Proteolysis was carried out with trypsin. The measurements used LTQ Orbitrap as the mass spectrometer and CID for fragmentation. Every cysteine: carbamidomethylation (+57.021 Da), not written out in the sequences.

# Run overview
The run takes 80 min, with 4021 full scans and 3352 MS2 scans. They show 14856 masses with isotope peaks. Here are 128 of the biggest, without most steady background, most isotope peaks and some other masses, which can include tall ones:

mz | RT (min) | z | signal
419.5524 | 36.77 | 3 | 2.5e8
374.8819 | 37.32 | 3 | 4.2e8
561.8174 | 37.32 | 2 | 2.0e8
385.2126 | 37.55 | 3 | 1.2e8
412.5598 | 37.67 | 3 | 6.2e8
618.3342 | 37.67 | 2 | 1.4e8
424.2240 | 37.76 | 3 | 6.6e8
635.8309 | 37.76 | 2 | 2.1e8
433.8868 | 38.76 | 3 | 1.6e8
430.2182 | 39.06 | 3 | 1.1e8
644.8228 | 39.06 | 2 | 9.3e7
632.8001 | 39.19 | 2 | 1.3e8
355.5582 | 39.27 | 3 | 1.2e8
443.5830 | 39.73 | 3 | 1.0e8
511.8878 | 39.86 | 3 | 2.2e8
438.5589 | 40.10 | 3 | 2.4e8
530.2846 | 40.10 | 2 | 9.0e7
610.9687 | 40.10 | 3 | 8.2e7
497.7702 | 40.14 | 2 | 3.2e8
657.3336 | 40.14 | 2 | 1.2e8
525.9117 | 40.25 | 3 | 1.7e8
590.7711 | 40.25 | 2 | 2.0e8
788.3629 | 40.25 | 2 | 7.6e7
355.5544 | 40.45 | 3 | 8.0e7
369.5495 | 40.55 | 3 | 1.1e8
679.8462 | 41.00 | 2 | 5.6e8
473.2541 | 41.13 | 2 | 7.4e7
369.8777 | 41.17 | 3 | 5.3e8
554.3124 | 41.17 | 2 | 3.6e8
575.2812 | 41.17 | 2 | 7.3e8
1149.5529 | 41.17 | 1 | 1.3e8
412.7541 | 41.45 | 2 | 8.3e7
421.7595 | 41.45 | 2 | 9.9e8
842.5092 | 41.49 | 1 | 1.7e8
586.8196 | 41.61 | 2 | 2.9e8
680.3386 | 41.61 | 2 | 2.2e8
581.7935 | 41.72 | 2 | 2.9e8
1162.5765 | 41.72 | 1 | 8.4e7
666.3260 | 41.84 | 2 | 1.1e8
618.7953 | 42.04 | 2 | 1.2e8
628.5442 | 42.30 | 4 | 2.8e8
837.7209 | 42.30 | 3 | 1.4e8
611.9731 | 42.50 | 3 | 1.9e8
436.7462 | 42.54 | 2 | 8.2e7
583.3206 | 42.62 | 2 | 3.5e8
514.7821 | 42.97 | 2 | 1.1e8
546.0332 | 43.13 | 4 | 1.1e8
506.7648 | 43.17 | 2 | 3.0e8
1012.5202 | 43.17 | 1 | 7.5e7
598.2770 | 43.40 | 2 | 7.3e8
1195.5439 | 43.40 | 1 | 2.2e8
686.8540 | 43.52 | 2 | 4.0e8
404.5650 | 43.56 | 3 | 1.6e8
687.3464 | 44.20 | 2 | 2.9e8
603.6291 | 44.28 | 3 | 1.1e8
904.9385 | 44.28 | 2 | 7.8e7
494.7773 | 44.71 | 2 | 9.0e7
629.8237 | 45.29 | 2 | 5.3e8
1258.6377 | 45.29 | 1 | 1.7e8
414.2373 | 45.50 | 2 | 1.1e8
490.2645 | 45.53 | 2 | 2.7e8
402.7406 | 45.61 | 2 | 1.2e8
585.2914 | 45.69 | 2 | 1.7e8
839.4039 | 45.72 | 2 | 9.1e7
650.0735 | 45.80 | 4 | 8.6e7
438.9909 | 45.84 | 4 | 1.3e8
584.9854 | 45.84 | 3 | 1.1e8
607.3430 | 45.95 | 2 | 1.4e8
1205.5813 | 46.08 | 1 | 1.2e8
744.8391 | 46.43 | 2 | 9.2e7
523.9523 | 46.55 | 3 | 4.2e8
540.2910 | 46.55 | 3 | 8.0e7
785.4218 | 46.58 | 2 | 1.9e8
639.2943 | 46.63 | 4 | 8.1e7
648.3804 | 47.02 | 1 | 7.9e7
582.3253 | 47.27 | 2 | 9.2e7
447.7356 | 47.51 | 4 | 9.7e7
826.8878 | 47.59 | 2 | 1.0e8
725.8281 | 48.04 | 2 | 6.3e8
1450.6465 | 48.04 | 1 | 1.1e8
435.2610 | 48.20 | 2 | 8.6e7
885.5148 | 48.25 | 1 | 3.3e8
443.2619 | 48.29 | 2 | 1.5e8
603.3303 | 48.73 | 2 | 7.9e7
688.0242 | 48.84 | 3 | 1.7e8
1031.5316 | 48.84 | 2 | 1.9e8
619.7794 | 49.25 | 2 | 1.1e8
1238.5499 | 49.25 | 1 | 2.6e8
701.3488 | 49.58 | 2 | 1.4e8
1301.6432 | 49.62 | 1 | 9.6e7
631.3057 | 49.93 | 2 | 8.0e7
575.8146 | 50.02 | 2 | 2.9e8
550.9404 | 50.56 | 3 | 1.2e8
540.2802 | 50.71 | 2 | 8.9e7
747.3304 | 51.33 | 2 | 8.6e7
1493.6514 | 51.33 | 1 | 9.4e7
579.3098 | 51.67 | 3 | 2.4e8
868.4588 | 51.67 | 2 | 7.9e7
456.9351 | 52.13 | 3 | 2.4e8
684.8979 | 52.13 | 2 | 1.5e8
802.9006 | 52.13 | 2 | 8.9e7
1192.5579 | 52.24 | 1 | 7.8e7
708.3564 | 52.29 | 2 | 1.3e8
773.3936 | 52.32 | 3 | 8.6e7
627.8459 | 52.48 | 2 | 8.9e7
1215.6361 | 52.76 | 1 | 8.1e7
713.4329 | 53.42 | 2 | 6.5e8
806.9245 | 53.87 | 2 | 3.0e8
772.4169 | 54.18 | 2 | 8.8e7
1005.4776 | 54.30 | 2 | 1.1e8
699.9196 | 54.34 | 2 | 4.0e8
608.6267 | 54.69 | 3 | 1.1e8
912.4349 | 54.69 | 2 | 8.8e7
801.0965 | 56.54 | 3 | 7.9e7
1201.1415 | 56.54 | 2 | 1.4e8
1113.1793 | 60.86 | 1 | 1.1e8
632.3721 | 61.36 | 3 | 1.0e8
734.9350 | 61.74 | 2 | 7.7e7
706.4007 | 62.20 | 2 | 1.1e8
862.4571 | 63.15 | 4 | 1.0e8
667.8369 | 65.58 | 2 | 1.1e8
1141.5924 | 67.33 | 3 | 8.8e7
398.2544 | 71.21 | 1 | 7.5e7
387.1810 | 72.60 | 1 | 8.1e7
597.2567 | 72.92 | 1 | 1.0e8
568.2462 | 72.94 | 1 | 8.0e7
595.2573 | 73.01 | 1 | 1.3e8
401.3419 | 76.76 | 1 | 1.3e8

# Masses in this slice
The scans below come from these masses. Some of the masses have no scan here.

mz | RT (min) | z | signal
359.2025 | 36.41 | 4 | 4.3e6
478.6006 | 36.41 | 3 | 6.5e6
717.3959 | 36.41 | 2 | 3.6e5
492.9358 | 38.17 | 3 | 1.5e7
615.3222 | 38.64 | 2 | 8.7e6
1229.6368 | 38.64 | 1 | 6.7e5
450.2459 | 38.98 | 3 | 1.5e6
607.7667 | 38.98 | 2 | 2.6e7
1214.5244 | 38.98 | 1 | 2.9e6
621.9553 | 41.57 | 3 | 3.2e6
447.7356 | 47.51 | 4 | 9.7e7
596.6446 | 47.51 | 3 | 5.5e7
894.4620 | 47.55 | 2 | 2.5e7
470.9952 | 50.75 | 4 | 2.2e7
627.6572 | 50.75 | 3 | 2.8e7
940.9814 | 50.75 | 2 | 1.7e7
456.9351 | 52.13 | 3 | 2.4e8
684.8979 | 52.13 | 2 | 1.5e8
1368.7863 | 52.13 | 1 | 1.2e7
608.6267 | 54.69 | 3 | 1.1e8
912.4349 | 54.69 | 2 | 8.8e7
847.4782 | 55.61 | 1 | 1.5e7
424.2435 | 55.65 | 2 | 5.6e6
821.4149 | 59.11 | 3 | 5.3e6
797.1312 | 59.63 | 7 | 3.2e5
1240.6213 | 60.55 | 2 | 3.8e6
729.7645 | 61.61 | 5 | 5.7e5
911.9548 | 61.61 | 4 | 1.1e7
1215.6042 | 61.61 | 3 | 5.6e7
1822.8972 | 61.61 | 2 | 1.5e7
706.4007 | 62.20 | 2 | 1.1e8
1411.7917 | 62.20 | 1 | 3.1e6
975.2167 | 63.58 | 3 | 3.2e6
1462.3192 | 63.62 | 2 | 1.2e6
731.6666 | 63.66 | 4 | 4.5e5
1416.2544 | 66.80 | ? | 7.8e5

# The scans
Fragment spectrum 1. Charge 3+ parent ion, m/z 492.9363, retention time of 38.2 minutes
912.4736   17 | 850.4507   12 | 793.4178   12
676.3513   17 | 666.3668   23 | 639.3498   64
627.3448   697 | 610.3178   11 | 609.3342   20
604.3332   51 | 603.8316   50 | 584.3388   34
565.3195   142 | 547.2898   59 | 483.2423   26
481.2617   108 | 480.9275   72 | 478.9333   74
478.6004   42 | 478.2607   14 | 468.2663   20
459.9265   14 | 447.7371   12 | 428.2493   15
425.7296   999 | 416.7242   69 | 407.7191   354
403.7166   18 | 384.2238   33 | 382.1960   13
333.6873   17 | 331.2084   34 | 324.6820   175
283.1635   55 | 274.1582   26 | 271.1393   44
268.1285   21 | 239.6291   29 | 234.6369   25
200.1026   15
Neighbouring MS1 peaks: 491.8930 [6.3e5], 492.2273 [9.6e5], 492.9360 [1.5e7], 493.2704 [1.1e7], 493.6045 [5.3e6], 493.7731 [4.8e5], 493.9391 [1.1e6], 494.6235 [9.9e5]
Assigned peaks:
425.7296 y8^2+
627.3448 b6
324.6820 y6-H2O^2+
565.3195 y5
416.7242 y8-H2O^2+
639.3498 y12^2+
547.2898 y10^2+
283.1635 y5^2+
604.3332 y11^2+ isotope
603.8316 y11^2+
271.1393 b3
331.2084 y3
384.2238 b4
483.2423 y9^2+
234.6369 y4^2+
666.3668 y6
609.3342 b6-H2O
468.2663 y4
333.6873 y6^2+
912.4736 b9
200.1026 b2
428.2493 internal-AIKD
793.4178 b8-H2O
850.4507 y8
447.7371 b9-H2O^2+
610.3178 b6-NH3
Best candidate: (carb)-GVAIKDPSTPHGVR 80%; alternatively anything else 20%

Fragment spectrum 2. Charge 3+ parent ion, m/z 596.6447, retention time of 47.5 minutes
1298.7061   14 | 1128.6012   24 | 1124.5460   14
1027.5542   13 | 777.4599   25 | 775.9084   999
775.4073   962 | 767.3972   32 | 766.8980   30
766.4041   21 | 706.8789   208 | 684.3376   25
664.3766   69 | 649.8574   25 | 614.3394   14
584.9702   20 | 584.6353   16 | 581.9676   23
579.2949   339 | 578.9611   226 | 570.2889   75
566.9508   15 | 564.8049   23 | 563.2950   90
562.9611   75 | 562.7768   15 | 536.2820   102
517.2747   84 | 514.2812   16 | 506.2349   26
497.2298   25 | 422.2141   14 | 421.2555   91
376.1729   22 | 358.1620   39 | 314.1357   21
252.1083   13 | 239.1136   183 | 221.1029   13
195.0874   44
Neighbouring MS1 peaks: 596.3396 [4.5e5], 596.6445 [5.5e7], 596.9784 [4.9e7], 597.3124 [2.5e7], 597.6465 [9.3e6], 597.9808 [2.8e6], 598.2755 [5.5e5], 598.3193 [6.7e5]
Assigned peaks:
775.9084 y13^2+ isotope
775.4073 y13^2+
706.8789 y12^2+
239.1136 b2
536.2820 y4
421.2555 y3
563.2950 y14^3+ isotope
517.2747 y13^3+
562.9611 y14^3+
664.3766 y5
358.1620 b3-H2O
767.3972 y13-NH3^2+ isotope
766.8980 y13-NH3^2+
506.2349 b9^2+
777.4599 y6
684.3376 b12^2+
497.2298 b9-H2O^2+
649.8574 y11^2+
1128.6012 y9
564.8049 y9^2+
376.1729 b3
766.4041 y13-H2O^2+
514.2812 y8^2+
562.7768 b10^2+
1124.5460 b10
614.3394 y10^2+
1298.7061 y11
422.2141 internal-HNAV
1027.5542 y8
221.1029 b2-H2O
252.1083 internal-HN
Best candidate: THHNAVTSYLKDVFR 99%

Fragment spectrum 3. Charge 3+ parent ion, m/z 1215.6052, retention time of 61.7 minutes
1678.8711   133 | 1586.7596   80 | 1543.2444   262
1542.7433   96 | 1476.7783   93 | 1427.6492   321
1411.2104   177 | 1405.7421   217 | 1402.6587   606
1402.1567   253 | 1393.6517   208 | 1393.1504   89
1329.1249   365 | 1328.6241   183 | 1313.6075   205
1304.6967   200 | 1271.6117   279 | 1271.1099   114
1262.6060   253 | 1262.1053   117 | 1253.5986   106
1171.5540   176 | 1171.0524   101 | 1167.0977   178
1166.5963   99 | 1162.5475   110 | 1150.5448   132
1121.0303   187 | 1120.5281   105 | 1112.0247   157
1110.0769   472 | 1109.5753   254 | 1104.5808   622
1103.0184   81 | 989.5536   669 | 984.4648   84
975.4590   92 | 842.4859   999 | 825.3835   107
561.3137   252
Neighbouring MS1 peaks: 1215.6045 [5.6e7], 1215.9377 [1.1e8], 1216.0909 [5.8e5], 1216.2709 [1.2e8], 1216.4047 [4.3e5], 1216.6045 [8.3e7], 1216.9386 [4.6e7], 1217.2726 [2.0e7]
Assigned peaks:
842.4859 y7
989.5536 y8
1104.5808 y9
1402.6587 b27^2+ isotope
1110.0769 y21^2+ isotope
1329.1249 b26^2+ isotope
1427.6492 b13
1271.6117 b25^2+ isotope
1543.2444 b30^2+ isotope
1109.5753 y21^2+
1402.1567 b27^2+
1262.6060 b25-NH3^2+
561.3137 y4
1405.7421 y12
1393.6517 b27-NH3^2+
1313.6075 b12
1304.6967 y11
1121.0303 b22^2+ isotope
1328.6241 b26^2+
1167.0977 y22^2+ isotope
1171.5540 b23^2+ isotope
1112.0247 b22-NH3^2+
1678.8711 y15
1150.5448 b11
1262.1053 b25-H2O^2+
1271.1099 b25^2+
1162.5475 b23-NH3^2+
825.3835 b8
1120.5281 b22^2+
1171.0524 b23^2+
1166.5963 y22^2+
1542.7433 b30^2+
1476.7783 y13
975.4590 b19-NH3^2+
1393.1504 b27-H2O^2+
Best candidate: HNIGQTSSPDIYNPQAGSVTTATSLDFPALSWLR 90%

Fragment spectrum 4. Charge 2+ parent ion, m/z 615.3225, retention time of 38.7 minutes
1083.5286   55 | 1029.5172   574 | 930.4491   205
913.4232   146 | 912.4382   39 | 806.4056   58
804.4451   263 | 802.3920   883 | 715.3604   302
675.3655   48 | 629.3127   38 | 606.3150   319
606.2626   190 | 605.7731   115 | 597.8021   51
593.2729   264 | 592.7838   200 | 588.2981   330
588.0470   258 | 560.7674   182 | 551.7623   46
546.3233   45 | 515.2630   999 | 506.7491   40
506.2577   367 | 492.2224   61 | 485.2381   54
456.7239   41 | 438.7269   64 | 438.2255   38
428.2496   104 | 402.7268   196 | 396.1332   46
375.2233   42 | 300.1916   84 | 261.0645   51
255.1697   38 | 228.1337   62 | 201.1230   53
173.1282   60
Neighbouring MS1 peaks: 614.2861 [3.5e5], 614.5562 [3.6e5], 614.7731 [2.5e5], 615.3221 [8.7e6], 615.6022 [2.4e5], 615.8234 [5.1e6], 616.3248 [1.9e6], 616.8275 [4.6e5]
Assigned peaks:
515.2630 y9^2+
802.3920 y7
1029.5172 y9
506.2577 y9-H2O^2+
606.3150 parent-H2O^2+
715.3604 y6
930.4491 y8
913.4232 y8-NH3
428.2496 b4
300.1916 b3
228.1337 internal-VQ
173.1282 a2
1083.5286 b10
201.1230 b2
375.2233 y3
456.7239 y8-H2O^2+
506.7491 y9-NH3^2+
912.4382 y8-H2O
Best candidate: TVVQSPNELDK 99%

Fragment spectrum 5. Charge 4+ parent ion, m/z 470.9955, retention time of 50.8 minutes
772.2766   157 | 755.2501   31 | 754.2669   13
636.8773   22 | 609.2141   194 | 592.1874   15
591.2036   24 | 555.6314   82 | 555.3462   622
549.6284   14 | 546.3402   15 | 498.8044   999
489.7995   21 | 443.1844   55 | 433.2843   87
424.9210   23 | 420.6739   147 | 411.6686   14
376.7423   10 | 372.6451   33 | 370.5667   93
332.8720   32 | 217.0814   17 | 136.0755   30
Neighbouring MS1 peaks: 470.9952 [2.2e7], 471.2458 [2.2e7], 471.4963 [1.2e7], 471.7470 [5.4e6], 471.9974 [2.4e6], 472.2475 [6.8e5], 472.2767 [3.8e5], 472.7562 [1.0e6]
Assigned peaks:
498.8044 y8^2+
555.3462 y9^2+
609.2141 b5
772.2766 b6
370.5667 y9^3+
433.2843 y7^2+
555.6314 y13^3+
332.8720 y8^3+
755.2501 b6-NH3
136.0755 imm(Y)
591.2036 b5-H2O
424.9210 y10^3+
636.8773 y10^2+
217.0814 b2
592.1874 b5-NH3
754.2669 b6-H2O
376.7423 y6^2+
Best candidate: TDYDNYIMIHLINKK 90%

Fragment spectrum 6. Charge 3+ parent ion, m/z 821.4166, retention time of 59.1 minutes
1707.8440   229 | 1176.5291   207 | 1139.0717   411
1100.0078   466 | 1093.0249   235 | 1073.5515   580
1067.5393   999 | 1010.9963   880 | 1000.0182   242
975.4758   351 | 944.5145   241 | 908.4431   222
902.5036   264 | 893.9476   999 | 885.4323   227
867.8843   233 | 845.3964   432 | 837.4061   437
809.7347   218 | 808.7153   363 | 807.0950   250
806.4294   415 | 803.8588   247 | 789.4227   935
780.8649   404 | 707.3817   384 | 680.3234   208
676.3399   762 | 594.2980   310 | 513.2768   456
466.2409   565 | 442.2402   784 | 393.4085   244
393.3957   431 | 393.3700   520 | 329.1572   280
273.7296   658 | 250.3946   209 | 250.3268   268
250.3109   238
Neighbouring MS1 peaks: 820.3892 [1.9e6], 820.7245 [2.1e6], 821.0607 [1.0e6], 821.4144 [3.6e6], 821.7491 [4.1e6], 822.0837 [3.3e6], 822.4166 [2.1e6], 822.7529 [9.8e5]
Assigned peaks:
893.9476 b16^2+
1067.5393 b19^2+
789.4227 y7
1010.9963 b18^2+
442.2402 y4
676.3399 y6
1073.5515 y19^2+
513.2768 y5
837.4061 b15^2+
1139.0717 y20^2+
780.8649 b14^2+
975.4758 b17^2+
329.1572 y3
902.5036 y8
1000.0182 y18^2+
885.4323 b16-NH3^2+
680.3234 b12^2+
Best candidate: NAMFVPHYTLNANSIIYALN(-nh3)GR 40%; alternatively anything else 60%

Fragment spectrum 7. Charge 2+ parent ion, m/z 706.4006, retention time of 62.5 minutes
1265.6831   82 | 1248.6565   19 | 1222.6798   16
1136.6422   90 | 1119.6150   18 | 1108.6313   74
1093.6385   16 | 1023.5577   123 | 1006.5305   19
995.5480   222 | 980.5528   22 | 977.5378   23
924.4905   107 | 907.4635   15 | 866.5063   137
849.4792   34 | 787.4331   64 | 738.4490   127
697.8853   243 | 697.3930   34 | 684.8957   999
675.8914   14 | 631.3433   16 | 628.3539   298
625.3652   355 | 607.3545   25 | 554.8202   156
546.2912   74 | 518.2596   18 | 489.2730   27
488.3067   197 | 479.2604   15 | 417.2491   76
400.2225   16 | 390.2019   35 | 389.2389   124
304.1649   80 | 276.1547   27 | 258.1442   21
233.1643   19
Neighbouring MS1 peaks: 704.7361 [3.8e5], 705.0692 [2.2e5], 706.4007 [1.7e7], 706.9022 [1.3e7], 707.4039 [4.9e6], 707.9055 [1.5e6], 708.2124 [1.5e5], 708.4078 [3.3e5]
Assigned peaks:
625.3652 y5
628.3539 y10^2+
697.8853 parent-NH3^2+
995.5480 y8
488.3067 y4
554.8202 y9^2+
866.5063 y7
738.4490 y6
389.2389 y3
1023.5577 b8
924.4905 b7
1136.6422 b9
1265.6831 b10
304.1649 b2
417.2491 b3
546.2912 b4
1108.6313 y9
787.4331 b6
390.2019 internal-FLE
697.3930 parent-H2O^2+
849.4792 y7-NH3
276.1547 y2
489.2730 y8-H2O^2+
607.3545 y5-H2O
977.5378 y8-H2O
258.1442 y2-H2O
1248.6565 b10-NH3
1006.5305 b8-NH3
1119.6150 b9-NH3
518.2596 internal-FLEQ
907.4635 b7-NH3
479.2604 internal-HVLE
Best candidate: (carb)-LFLEQIHVLEK 85%; alternatively anything else 15%

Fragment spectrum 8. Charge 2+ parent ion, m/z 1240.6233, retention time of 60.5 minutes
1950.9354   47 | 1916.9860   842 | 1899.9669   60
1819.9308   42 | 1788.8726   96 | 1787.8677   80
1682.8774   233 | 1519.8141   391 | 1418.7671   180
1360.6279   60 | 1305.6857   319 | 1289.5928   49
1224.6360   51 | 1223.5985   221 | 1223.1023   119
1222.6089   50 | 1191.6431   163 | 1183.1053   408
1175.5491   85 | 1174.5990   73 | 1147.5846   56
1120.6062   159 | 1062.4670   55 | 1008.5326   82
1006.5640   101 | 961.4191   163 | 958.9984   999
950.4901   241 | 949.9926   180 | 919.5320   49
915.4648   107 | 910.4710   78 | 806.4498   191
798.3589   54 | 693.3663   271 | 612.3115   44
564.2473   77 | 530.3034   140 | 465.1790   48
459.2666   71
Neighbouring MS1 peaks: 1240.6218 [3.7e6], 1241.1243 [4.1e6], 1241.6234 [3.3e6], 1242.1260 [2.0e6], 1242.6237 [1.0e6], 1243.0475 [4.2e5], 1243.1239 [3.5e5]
Assigned peaks:
958.9984 y17^2+
1916.9860 y17
1183.1053 y21^2+
1519.8141 y14
1305.6857 y12
693.3663 y6
950.4901 y17-NH3^2+
1682.8774 y15
806.4498 y7
949.9926 y17-H2O^2+
1418.7671 y13
1191.6431 y11
961.4191 b8
1120.6062 y10
530.3034 y5
1006.5640 y9
1788.8726 b16 isotope
1175.5491 b10
1008.5326 y18^2+
1787.8677 b16
910.4710 y16^2+
564.2473 b5
459.2666 y4
1360.6279 b12
1899.9669 y17-NH3
1147.5846 y20^2+
1062.4670 b9
798.3589 b7
919.5320 y8
1289.5928 b11
465.1790 b4
1950.9354 b17
612.3115 internal-PHYTL
1819.9308 y16
Best candidate: N(deam)AMFVPHYTLNANSIIYALNGR 99%

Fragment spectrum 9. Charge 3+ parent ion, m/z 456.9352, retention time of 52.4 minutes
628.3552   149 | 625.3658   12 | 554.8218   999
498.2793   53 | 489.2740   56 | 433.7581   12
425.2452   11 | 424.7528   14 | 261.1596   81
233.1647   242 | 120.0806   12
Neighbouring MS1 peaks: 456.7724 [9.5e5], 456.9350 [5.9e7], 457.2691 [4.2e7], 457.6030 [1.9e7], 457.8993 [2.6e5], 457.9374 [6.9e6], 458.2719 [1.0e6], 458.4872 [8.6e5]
Compared with scan 7, this peptide measures about 43.00 Da lighter. Recurring here: that scan's y5, y9^2+ and y10^2+. Shifted by that mass: scan 7's b2 to 261.1596.
Assigned peaks:
554.8218 y9^2+
233.1647 a2
628.3552 y10^2+
261.1596 b2
489.2740 y8-H2O^2+
498.2793 y8^2+
424.7528 y7-H2O^2+
433.7581 y7^2+
120.0806 imm(F)
625.3658 y5
425.2452 y7-NH3^2+
Best candidate: LFLEQIHVLEK 99%

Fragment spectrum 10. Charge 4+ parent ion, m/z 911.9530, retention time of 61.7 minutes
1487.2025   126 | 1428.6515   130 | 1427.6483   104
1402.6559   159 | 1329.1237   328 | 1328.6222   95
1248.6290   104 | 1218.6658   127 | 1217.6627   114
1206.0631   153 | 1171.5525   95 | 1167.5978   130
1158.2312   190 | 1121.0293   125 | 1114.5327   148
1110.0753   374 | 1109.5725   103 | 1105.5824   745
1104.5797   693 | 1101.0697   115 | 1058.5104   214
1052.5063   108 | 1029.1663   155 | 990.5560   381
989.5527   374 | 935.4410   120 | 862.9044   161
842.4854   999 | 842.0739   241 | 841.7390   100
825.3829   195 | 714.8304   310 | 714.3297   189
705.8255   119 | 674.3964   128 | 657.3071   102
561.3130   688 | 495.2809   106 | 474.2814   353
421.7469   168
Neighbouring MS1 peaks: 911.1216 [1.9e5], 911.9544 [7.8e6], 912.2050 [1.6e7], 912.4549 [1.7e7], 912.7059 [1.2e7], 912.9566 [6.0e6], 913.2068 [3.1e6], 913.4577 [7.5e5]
The same neutral mass as scan 3, in a different charge state and at about the same time. The peaks in common include that scan's b8, b13, b26^2+, y4, y7, y8, y9 and y21^2+.
Assigned peaks:
842.4854 y7
1105.5824 y9 isotope
1104.5797 y9
561.3130 y4
990.5560 y8 isotope
989.5527 y8
474.2814 y3
714.8304 b13^2+ isotope
825.3829 b8
714.3297 b13^2+
421.7469 y7^2+
1206.0631 b24-NH3^2+
1428.6515 b13 isotope
674.3964 y5
1218.6658 y10 isotope
1101.0697 y21-NH3^2+
1217.6627 y10
495.2809 y8^2+
1427.6483 b13
1109.5725 y21^2+
657.3071 b12^2+
1328.6222 b26^2+
Best candidate: HNIGQTSSPDIYNPQAGSVTTATSLDFPALSWLR 90%

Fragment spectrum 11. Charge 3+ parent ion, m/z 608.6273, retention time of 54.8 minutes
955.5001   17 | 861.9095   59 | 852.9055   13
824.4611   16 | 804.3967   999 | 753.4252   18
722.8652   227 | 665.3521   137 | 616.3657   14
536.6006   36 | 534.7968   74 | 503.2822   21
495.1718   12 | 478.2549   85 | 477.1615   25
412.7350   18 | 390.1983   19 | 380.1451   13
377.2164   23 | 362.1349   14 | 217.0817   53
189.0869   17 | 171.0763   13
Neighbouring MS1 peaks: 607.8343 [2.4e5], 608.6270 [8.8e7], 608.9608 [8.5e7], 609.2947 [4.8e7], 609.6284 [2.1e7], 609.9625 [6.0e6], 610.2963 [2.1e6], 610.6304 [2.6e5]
Assigned peaks:
804.3967 y13^2+
722.8652 y12^2+
665.3521 y11^2+
478.2549 y8^2+
534.7968 y9^2+
861.9095 y14^2+
217.0817 b2
536.6006 y13^3+
477.1615 b4-H2O
377.2164 y6^2+
503.2822 y4
390.1983 y3
753.4252 y6
412.7350 y7^2+
955.5001 y8
189.0869 a2
824.4611 y7
362.1349 b3-H2O
616.3657 y5
380.1451 b3
852.9055 y14-H2O^2+
495.1718 b4
Best candidate: TDYDNFLMAHLINEK 99%

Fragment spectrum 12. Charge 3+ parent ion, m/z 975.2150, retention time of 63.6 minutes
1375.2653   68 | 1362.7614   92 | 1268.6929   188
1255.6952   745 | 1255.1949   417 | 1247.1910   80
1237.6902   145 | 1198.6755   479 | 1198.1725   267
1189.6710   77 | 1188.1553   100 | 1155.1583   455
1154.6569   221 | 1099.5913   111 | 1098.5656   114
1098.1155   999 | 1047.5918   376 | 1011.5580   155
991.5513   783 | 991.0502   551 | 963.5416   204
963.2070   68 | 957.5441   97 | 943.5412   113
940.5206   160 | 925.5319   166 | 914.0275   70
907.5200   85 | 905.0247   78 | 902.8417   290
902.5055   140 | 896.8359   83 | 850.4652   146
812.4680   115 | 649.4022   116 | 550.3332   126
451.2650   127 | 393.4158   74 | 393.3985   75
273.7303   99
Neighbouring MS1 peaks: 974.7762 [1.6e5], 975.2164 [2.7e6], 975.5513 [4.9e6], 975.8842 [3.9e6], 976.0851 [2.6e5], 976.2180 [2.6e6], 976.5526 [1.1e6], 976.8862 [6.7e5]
Assigned peaks:
1098.1155 y19^2+
991.5513 y17^2+ isotope
1255.6952 y22^2+ isotope
991.0502 y17^2+
1198.6755 y21^2+ isotope
1155.1583 y20^2+ isotope
1255.1949 y22^2+
1047.5918 y18^2+
1198.1725 y21^2+
1154.6569 y20^2+
1268.6929 y11
925.5319 b9-H2O
940.5206 y7
1011.5580 y8
850.4652 y14^2+
451.2650 y3
550.3332 y4
649.4022 y5
812.4680 y6
943.5412 b9
1189.6710 y21-NH3^2+
1375.2653 b25^2+
Best candidate: ISTLNSLTLPALRQFGLSAQYVVLYR 99%

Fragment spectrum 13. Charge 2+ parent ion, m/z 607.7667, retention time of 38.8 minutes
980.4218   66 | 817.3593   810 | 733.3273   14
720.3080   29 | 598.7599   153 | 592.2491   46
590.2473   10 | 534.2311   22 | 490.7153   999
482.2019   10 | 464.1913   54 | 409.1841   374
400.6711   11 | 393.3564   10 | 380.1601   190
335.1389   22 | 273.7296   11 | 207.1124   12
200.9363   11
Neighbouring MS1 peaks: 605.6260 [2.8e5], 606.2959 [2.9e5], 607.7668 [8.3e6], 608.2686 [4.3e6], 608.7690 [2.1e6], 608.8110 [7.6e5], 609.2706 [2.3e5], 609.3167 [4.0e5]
Assigned peaks:
490.7153 y7^2+
817.3593 y6
409.1841 y6^2+
380.1601 b3-H2O
598.7599 parent-H2O^2+
980.4218 y7
464.1913 y3
592.2491 y4
720.3080 y5
534.2311 y8^2+
733.3273 b6-H2O
207.1124 a2
400.6711 y6-NH3^2+
482.2019 y7-NH3^2+
Best candidate: FSYPQQCER 99%

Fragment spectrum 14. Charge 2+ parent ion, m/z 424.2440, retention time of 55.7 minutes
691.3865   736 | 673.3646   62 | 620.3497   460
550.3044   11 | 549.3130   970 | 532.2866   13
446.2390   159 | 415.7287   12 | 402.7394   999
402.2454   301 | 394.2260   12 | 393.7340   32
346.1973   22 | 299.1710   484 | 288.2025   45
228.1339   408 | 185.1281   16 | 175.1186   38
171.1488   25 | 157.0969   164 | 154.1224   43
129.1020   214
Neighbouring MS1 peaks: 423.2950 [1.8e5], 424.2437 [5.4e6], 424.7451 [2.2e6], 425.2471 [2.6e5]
Assigned peaks:
549.3130 y5
299.1710 b4
228.1339 internal-IGG
402.2454 y4
446.2390 b5
673.3646 b8
288.2025 y2
175.1186 y1
185.1281 b2
532.2866 y5-NH3
415.7287 parent-NH3^2+
Best candidate: AIGGFGGLR 95%

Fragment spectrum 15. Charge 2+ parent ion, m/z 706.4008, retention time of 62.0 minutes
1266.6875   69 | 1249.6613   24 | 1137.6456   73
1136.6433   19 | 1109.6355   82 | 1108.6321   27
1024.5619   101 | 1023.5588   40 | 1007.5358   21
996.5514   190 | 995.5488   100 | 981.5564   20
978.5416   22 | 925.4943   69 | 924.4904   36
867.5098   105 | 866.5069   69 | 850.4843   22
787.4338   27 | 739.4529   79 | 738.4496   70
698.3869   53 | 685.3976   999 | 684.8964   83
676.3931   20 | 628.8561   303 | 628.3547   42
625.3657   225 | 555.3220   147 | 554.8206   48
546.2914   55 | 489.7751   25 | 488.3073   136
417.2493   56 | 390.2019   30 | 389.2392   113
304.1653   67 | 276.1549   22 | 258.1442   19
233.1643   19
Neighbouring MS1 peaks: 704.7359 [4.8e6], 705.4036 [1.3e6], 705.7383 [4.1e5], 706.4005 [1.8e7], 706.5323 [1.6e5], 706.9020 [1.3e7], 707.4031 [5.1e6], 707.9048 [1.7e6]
The same precursor as scan 7 and at about the same time. Shared peaks include scan 7's y4, y5, y6, y7, y8, y9, y9^2+ and y10^2+.
Assigned peaks:
625.3657 y5
488.3073 y4
389.2392 y3
995.5488 y8
738.4496 y6
866.5069 y7
304.1653 b2
417.2493 b3
546.2914 b4
554.8206 y9^2+
628.3547 y10^2+
1023.5588 b8
924.4904 b7
390.2019 internal-FLE
1108.6321 y9
787.4338 b6
276.1549 y2
258.1442 y2-H2O
1136.6433 b9
Best candidate: (carb)-LFLEQIHVLEK 85%; alternatively anything else 15%

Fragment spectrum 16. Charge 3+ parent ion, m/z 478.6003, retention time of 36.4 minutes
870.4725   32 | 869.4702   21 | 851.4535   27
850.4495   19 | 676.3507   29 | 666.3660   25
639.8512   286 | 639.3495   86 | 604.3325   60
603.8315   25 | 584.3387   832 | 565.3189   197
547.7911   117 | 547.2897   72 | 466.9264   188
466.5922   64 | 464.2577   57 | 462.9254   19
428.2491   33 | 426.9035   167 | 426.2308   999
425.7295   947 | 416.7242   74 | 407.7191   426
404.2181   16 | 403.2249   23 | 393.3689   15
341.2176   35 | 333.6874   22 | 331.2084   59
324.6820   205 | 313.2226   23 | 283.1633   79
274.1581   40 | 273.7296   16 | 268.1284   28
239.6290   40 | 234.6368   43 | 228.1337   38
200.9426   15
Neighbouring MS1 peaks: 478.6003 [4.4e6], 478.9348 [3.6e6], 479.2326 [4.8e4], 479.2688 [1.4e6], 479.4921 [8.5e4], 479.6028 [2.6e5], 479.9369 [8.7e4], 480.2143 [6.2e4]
Assigned peaks:
426.2308 b9-H2O^2+
425.7295 y8^2+
584.3387 b6
324.6820 y6-H2O^2+
565.3189 y5
639.3495 y12^2+
283.1633 y5^2+
416.7242 y8-H2O^2+
547.2897 y10^2+
331.2084 y3
234.6368 y4^2+
228.1337 b3
341.2176 b4
428.2491 internal-AIKD
851.4535 b9-H2O
603.8315 y11^2+
666.3660 y6
313.2226 a4
333.6874 y6^2+
869.4702 b9
850.4495 y8
Best candidate: GVAIKDPSTPHGVR 99%

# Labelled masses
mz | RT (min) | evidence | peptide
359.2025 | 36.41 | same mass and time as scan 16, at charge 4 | GVAIKDPSTPHGVR
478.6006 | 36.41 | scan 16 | GVAIKDPSTPHGVR
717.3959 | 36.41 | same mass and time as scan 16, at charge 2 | GVAIKDPSTPHGVR
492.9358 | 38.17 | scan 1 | (carb)-GVAIKDPSTPHGVR (uncertain)
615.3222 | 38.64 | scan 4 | TVVQSPNELDK
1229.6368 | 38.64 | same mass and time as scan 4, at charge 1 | TVVQSPNELDK
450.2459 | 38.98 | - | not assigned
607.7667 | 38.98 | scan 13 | FSYPQQCER
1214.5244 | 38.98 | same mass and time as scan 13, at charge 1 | FSYPQQCER
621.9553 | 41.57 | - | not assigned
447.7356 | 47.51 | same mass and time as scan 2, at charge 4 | THHNAVTSYLKDVFR
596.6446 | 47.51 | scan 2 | THHNAVTSYLKDVFR
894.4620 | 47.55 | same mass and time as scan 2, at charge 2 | THHNAVTSYLKDVFR
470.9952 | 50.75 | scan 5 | TDYDNYIMIHLINKK
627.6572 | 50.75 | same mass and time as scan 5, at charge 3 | TDYDNYIMIHLINKK
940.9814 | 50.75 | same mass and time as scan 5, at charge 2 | TDYDNYIMIHLINKK
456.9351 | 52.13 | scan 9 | LFLEQIHVLEK
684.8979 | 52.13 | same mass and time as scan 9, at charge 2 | LFLEQIHVLEK
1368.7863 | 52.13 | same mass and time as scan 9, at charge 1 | LFLEQIHVLEK
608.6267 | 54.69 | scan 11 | TDYDNFLMAHLINEK
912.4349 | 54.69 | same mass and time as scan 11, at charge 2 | TDYDNFLMAHLINEK
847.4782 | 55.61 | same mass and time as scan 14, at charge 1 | AIGGFGGLR
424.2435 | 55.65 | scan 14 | AIGGFGGLR
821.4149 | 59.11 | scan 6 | NAMFVPHYTLNANSIIYALN(-nh3)GR (only a guess)
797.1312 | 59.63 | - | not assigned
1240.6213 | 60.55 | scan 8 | N(deam)AMFVPHYTLNANSIIYALNGR
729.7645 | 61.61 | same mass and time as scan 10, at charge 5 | HNIGQTSSPDIYNPQAGSVTTATSLDFPALSWLR
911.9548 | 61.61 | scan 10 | HNIGQTSSPDIYNPQAGSVTTATSLDFPALSWLR
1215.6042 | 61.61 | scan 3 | HNIGQTSSPDIYNPQAGSVTTATSLDFPALSWLR
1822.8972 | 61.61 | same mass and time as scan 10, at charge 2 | HNIGQTSSPDIYNPQAGSVTTATSLDFPALSWLR
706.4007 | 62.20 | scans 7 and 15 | (carb)-LFLEQIHVLEK
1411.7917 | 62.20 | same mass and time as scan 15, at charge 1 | (carb)-LFLEQIHVLEK
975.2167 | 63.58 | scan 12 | ISTLNSLTLPALRQFGLSAQYVVLYR
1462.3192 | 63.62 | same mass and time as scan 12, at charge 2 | ISTLNSLTLPALRQFGLSAQYVVLYR
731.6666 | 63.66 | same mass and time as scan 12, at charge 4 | ISTLNSLTLPALRQFGLSAQYVVLYR
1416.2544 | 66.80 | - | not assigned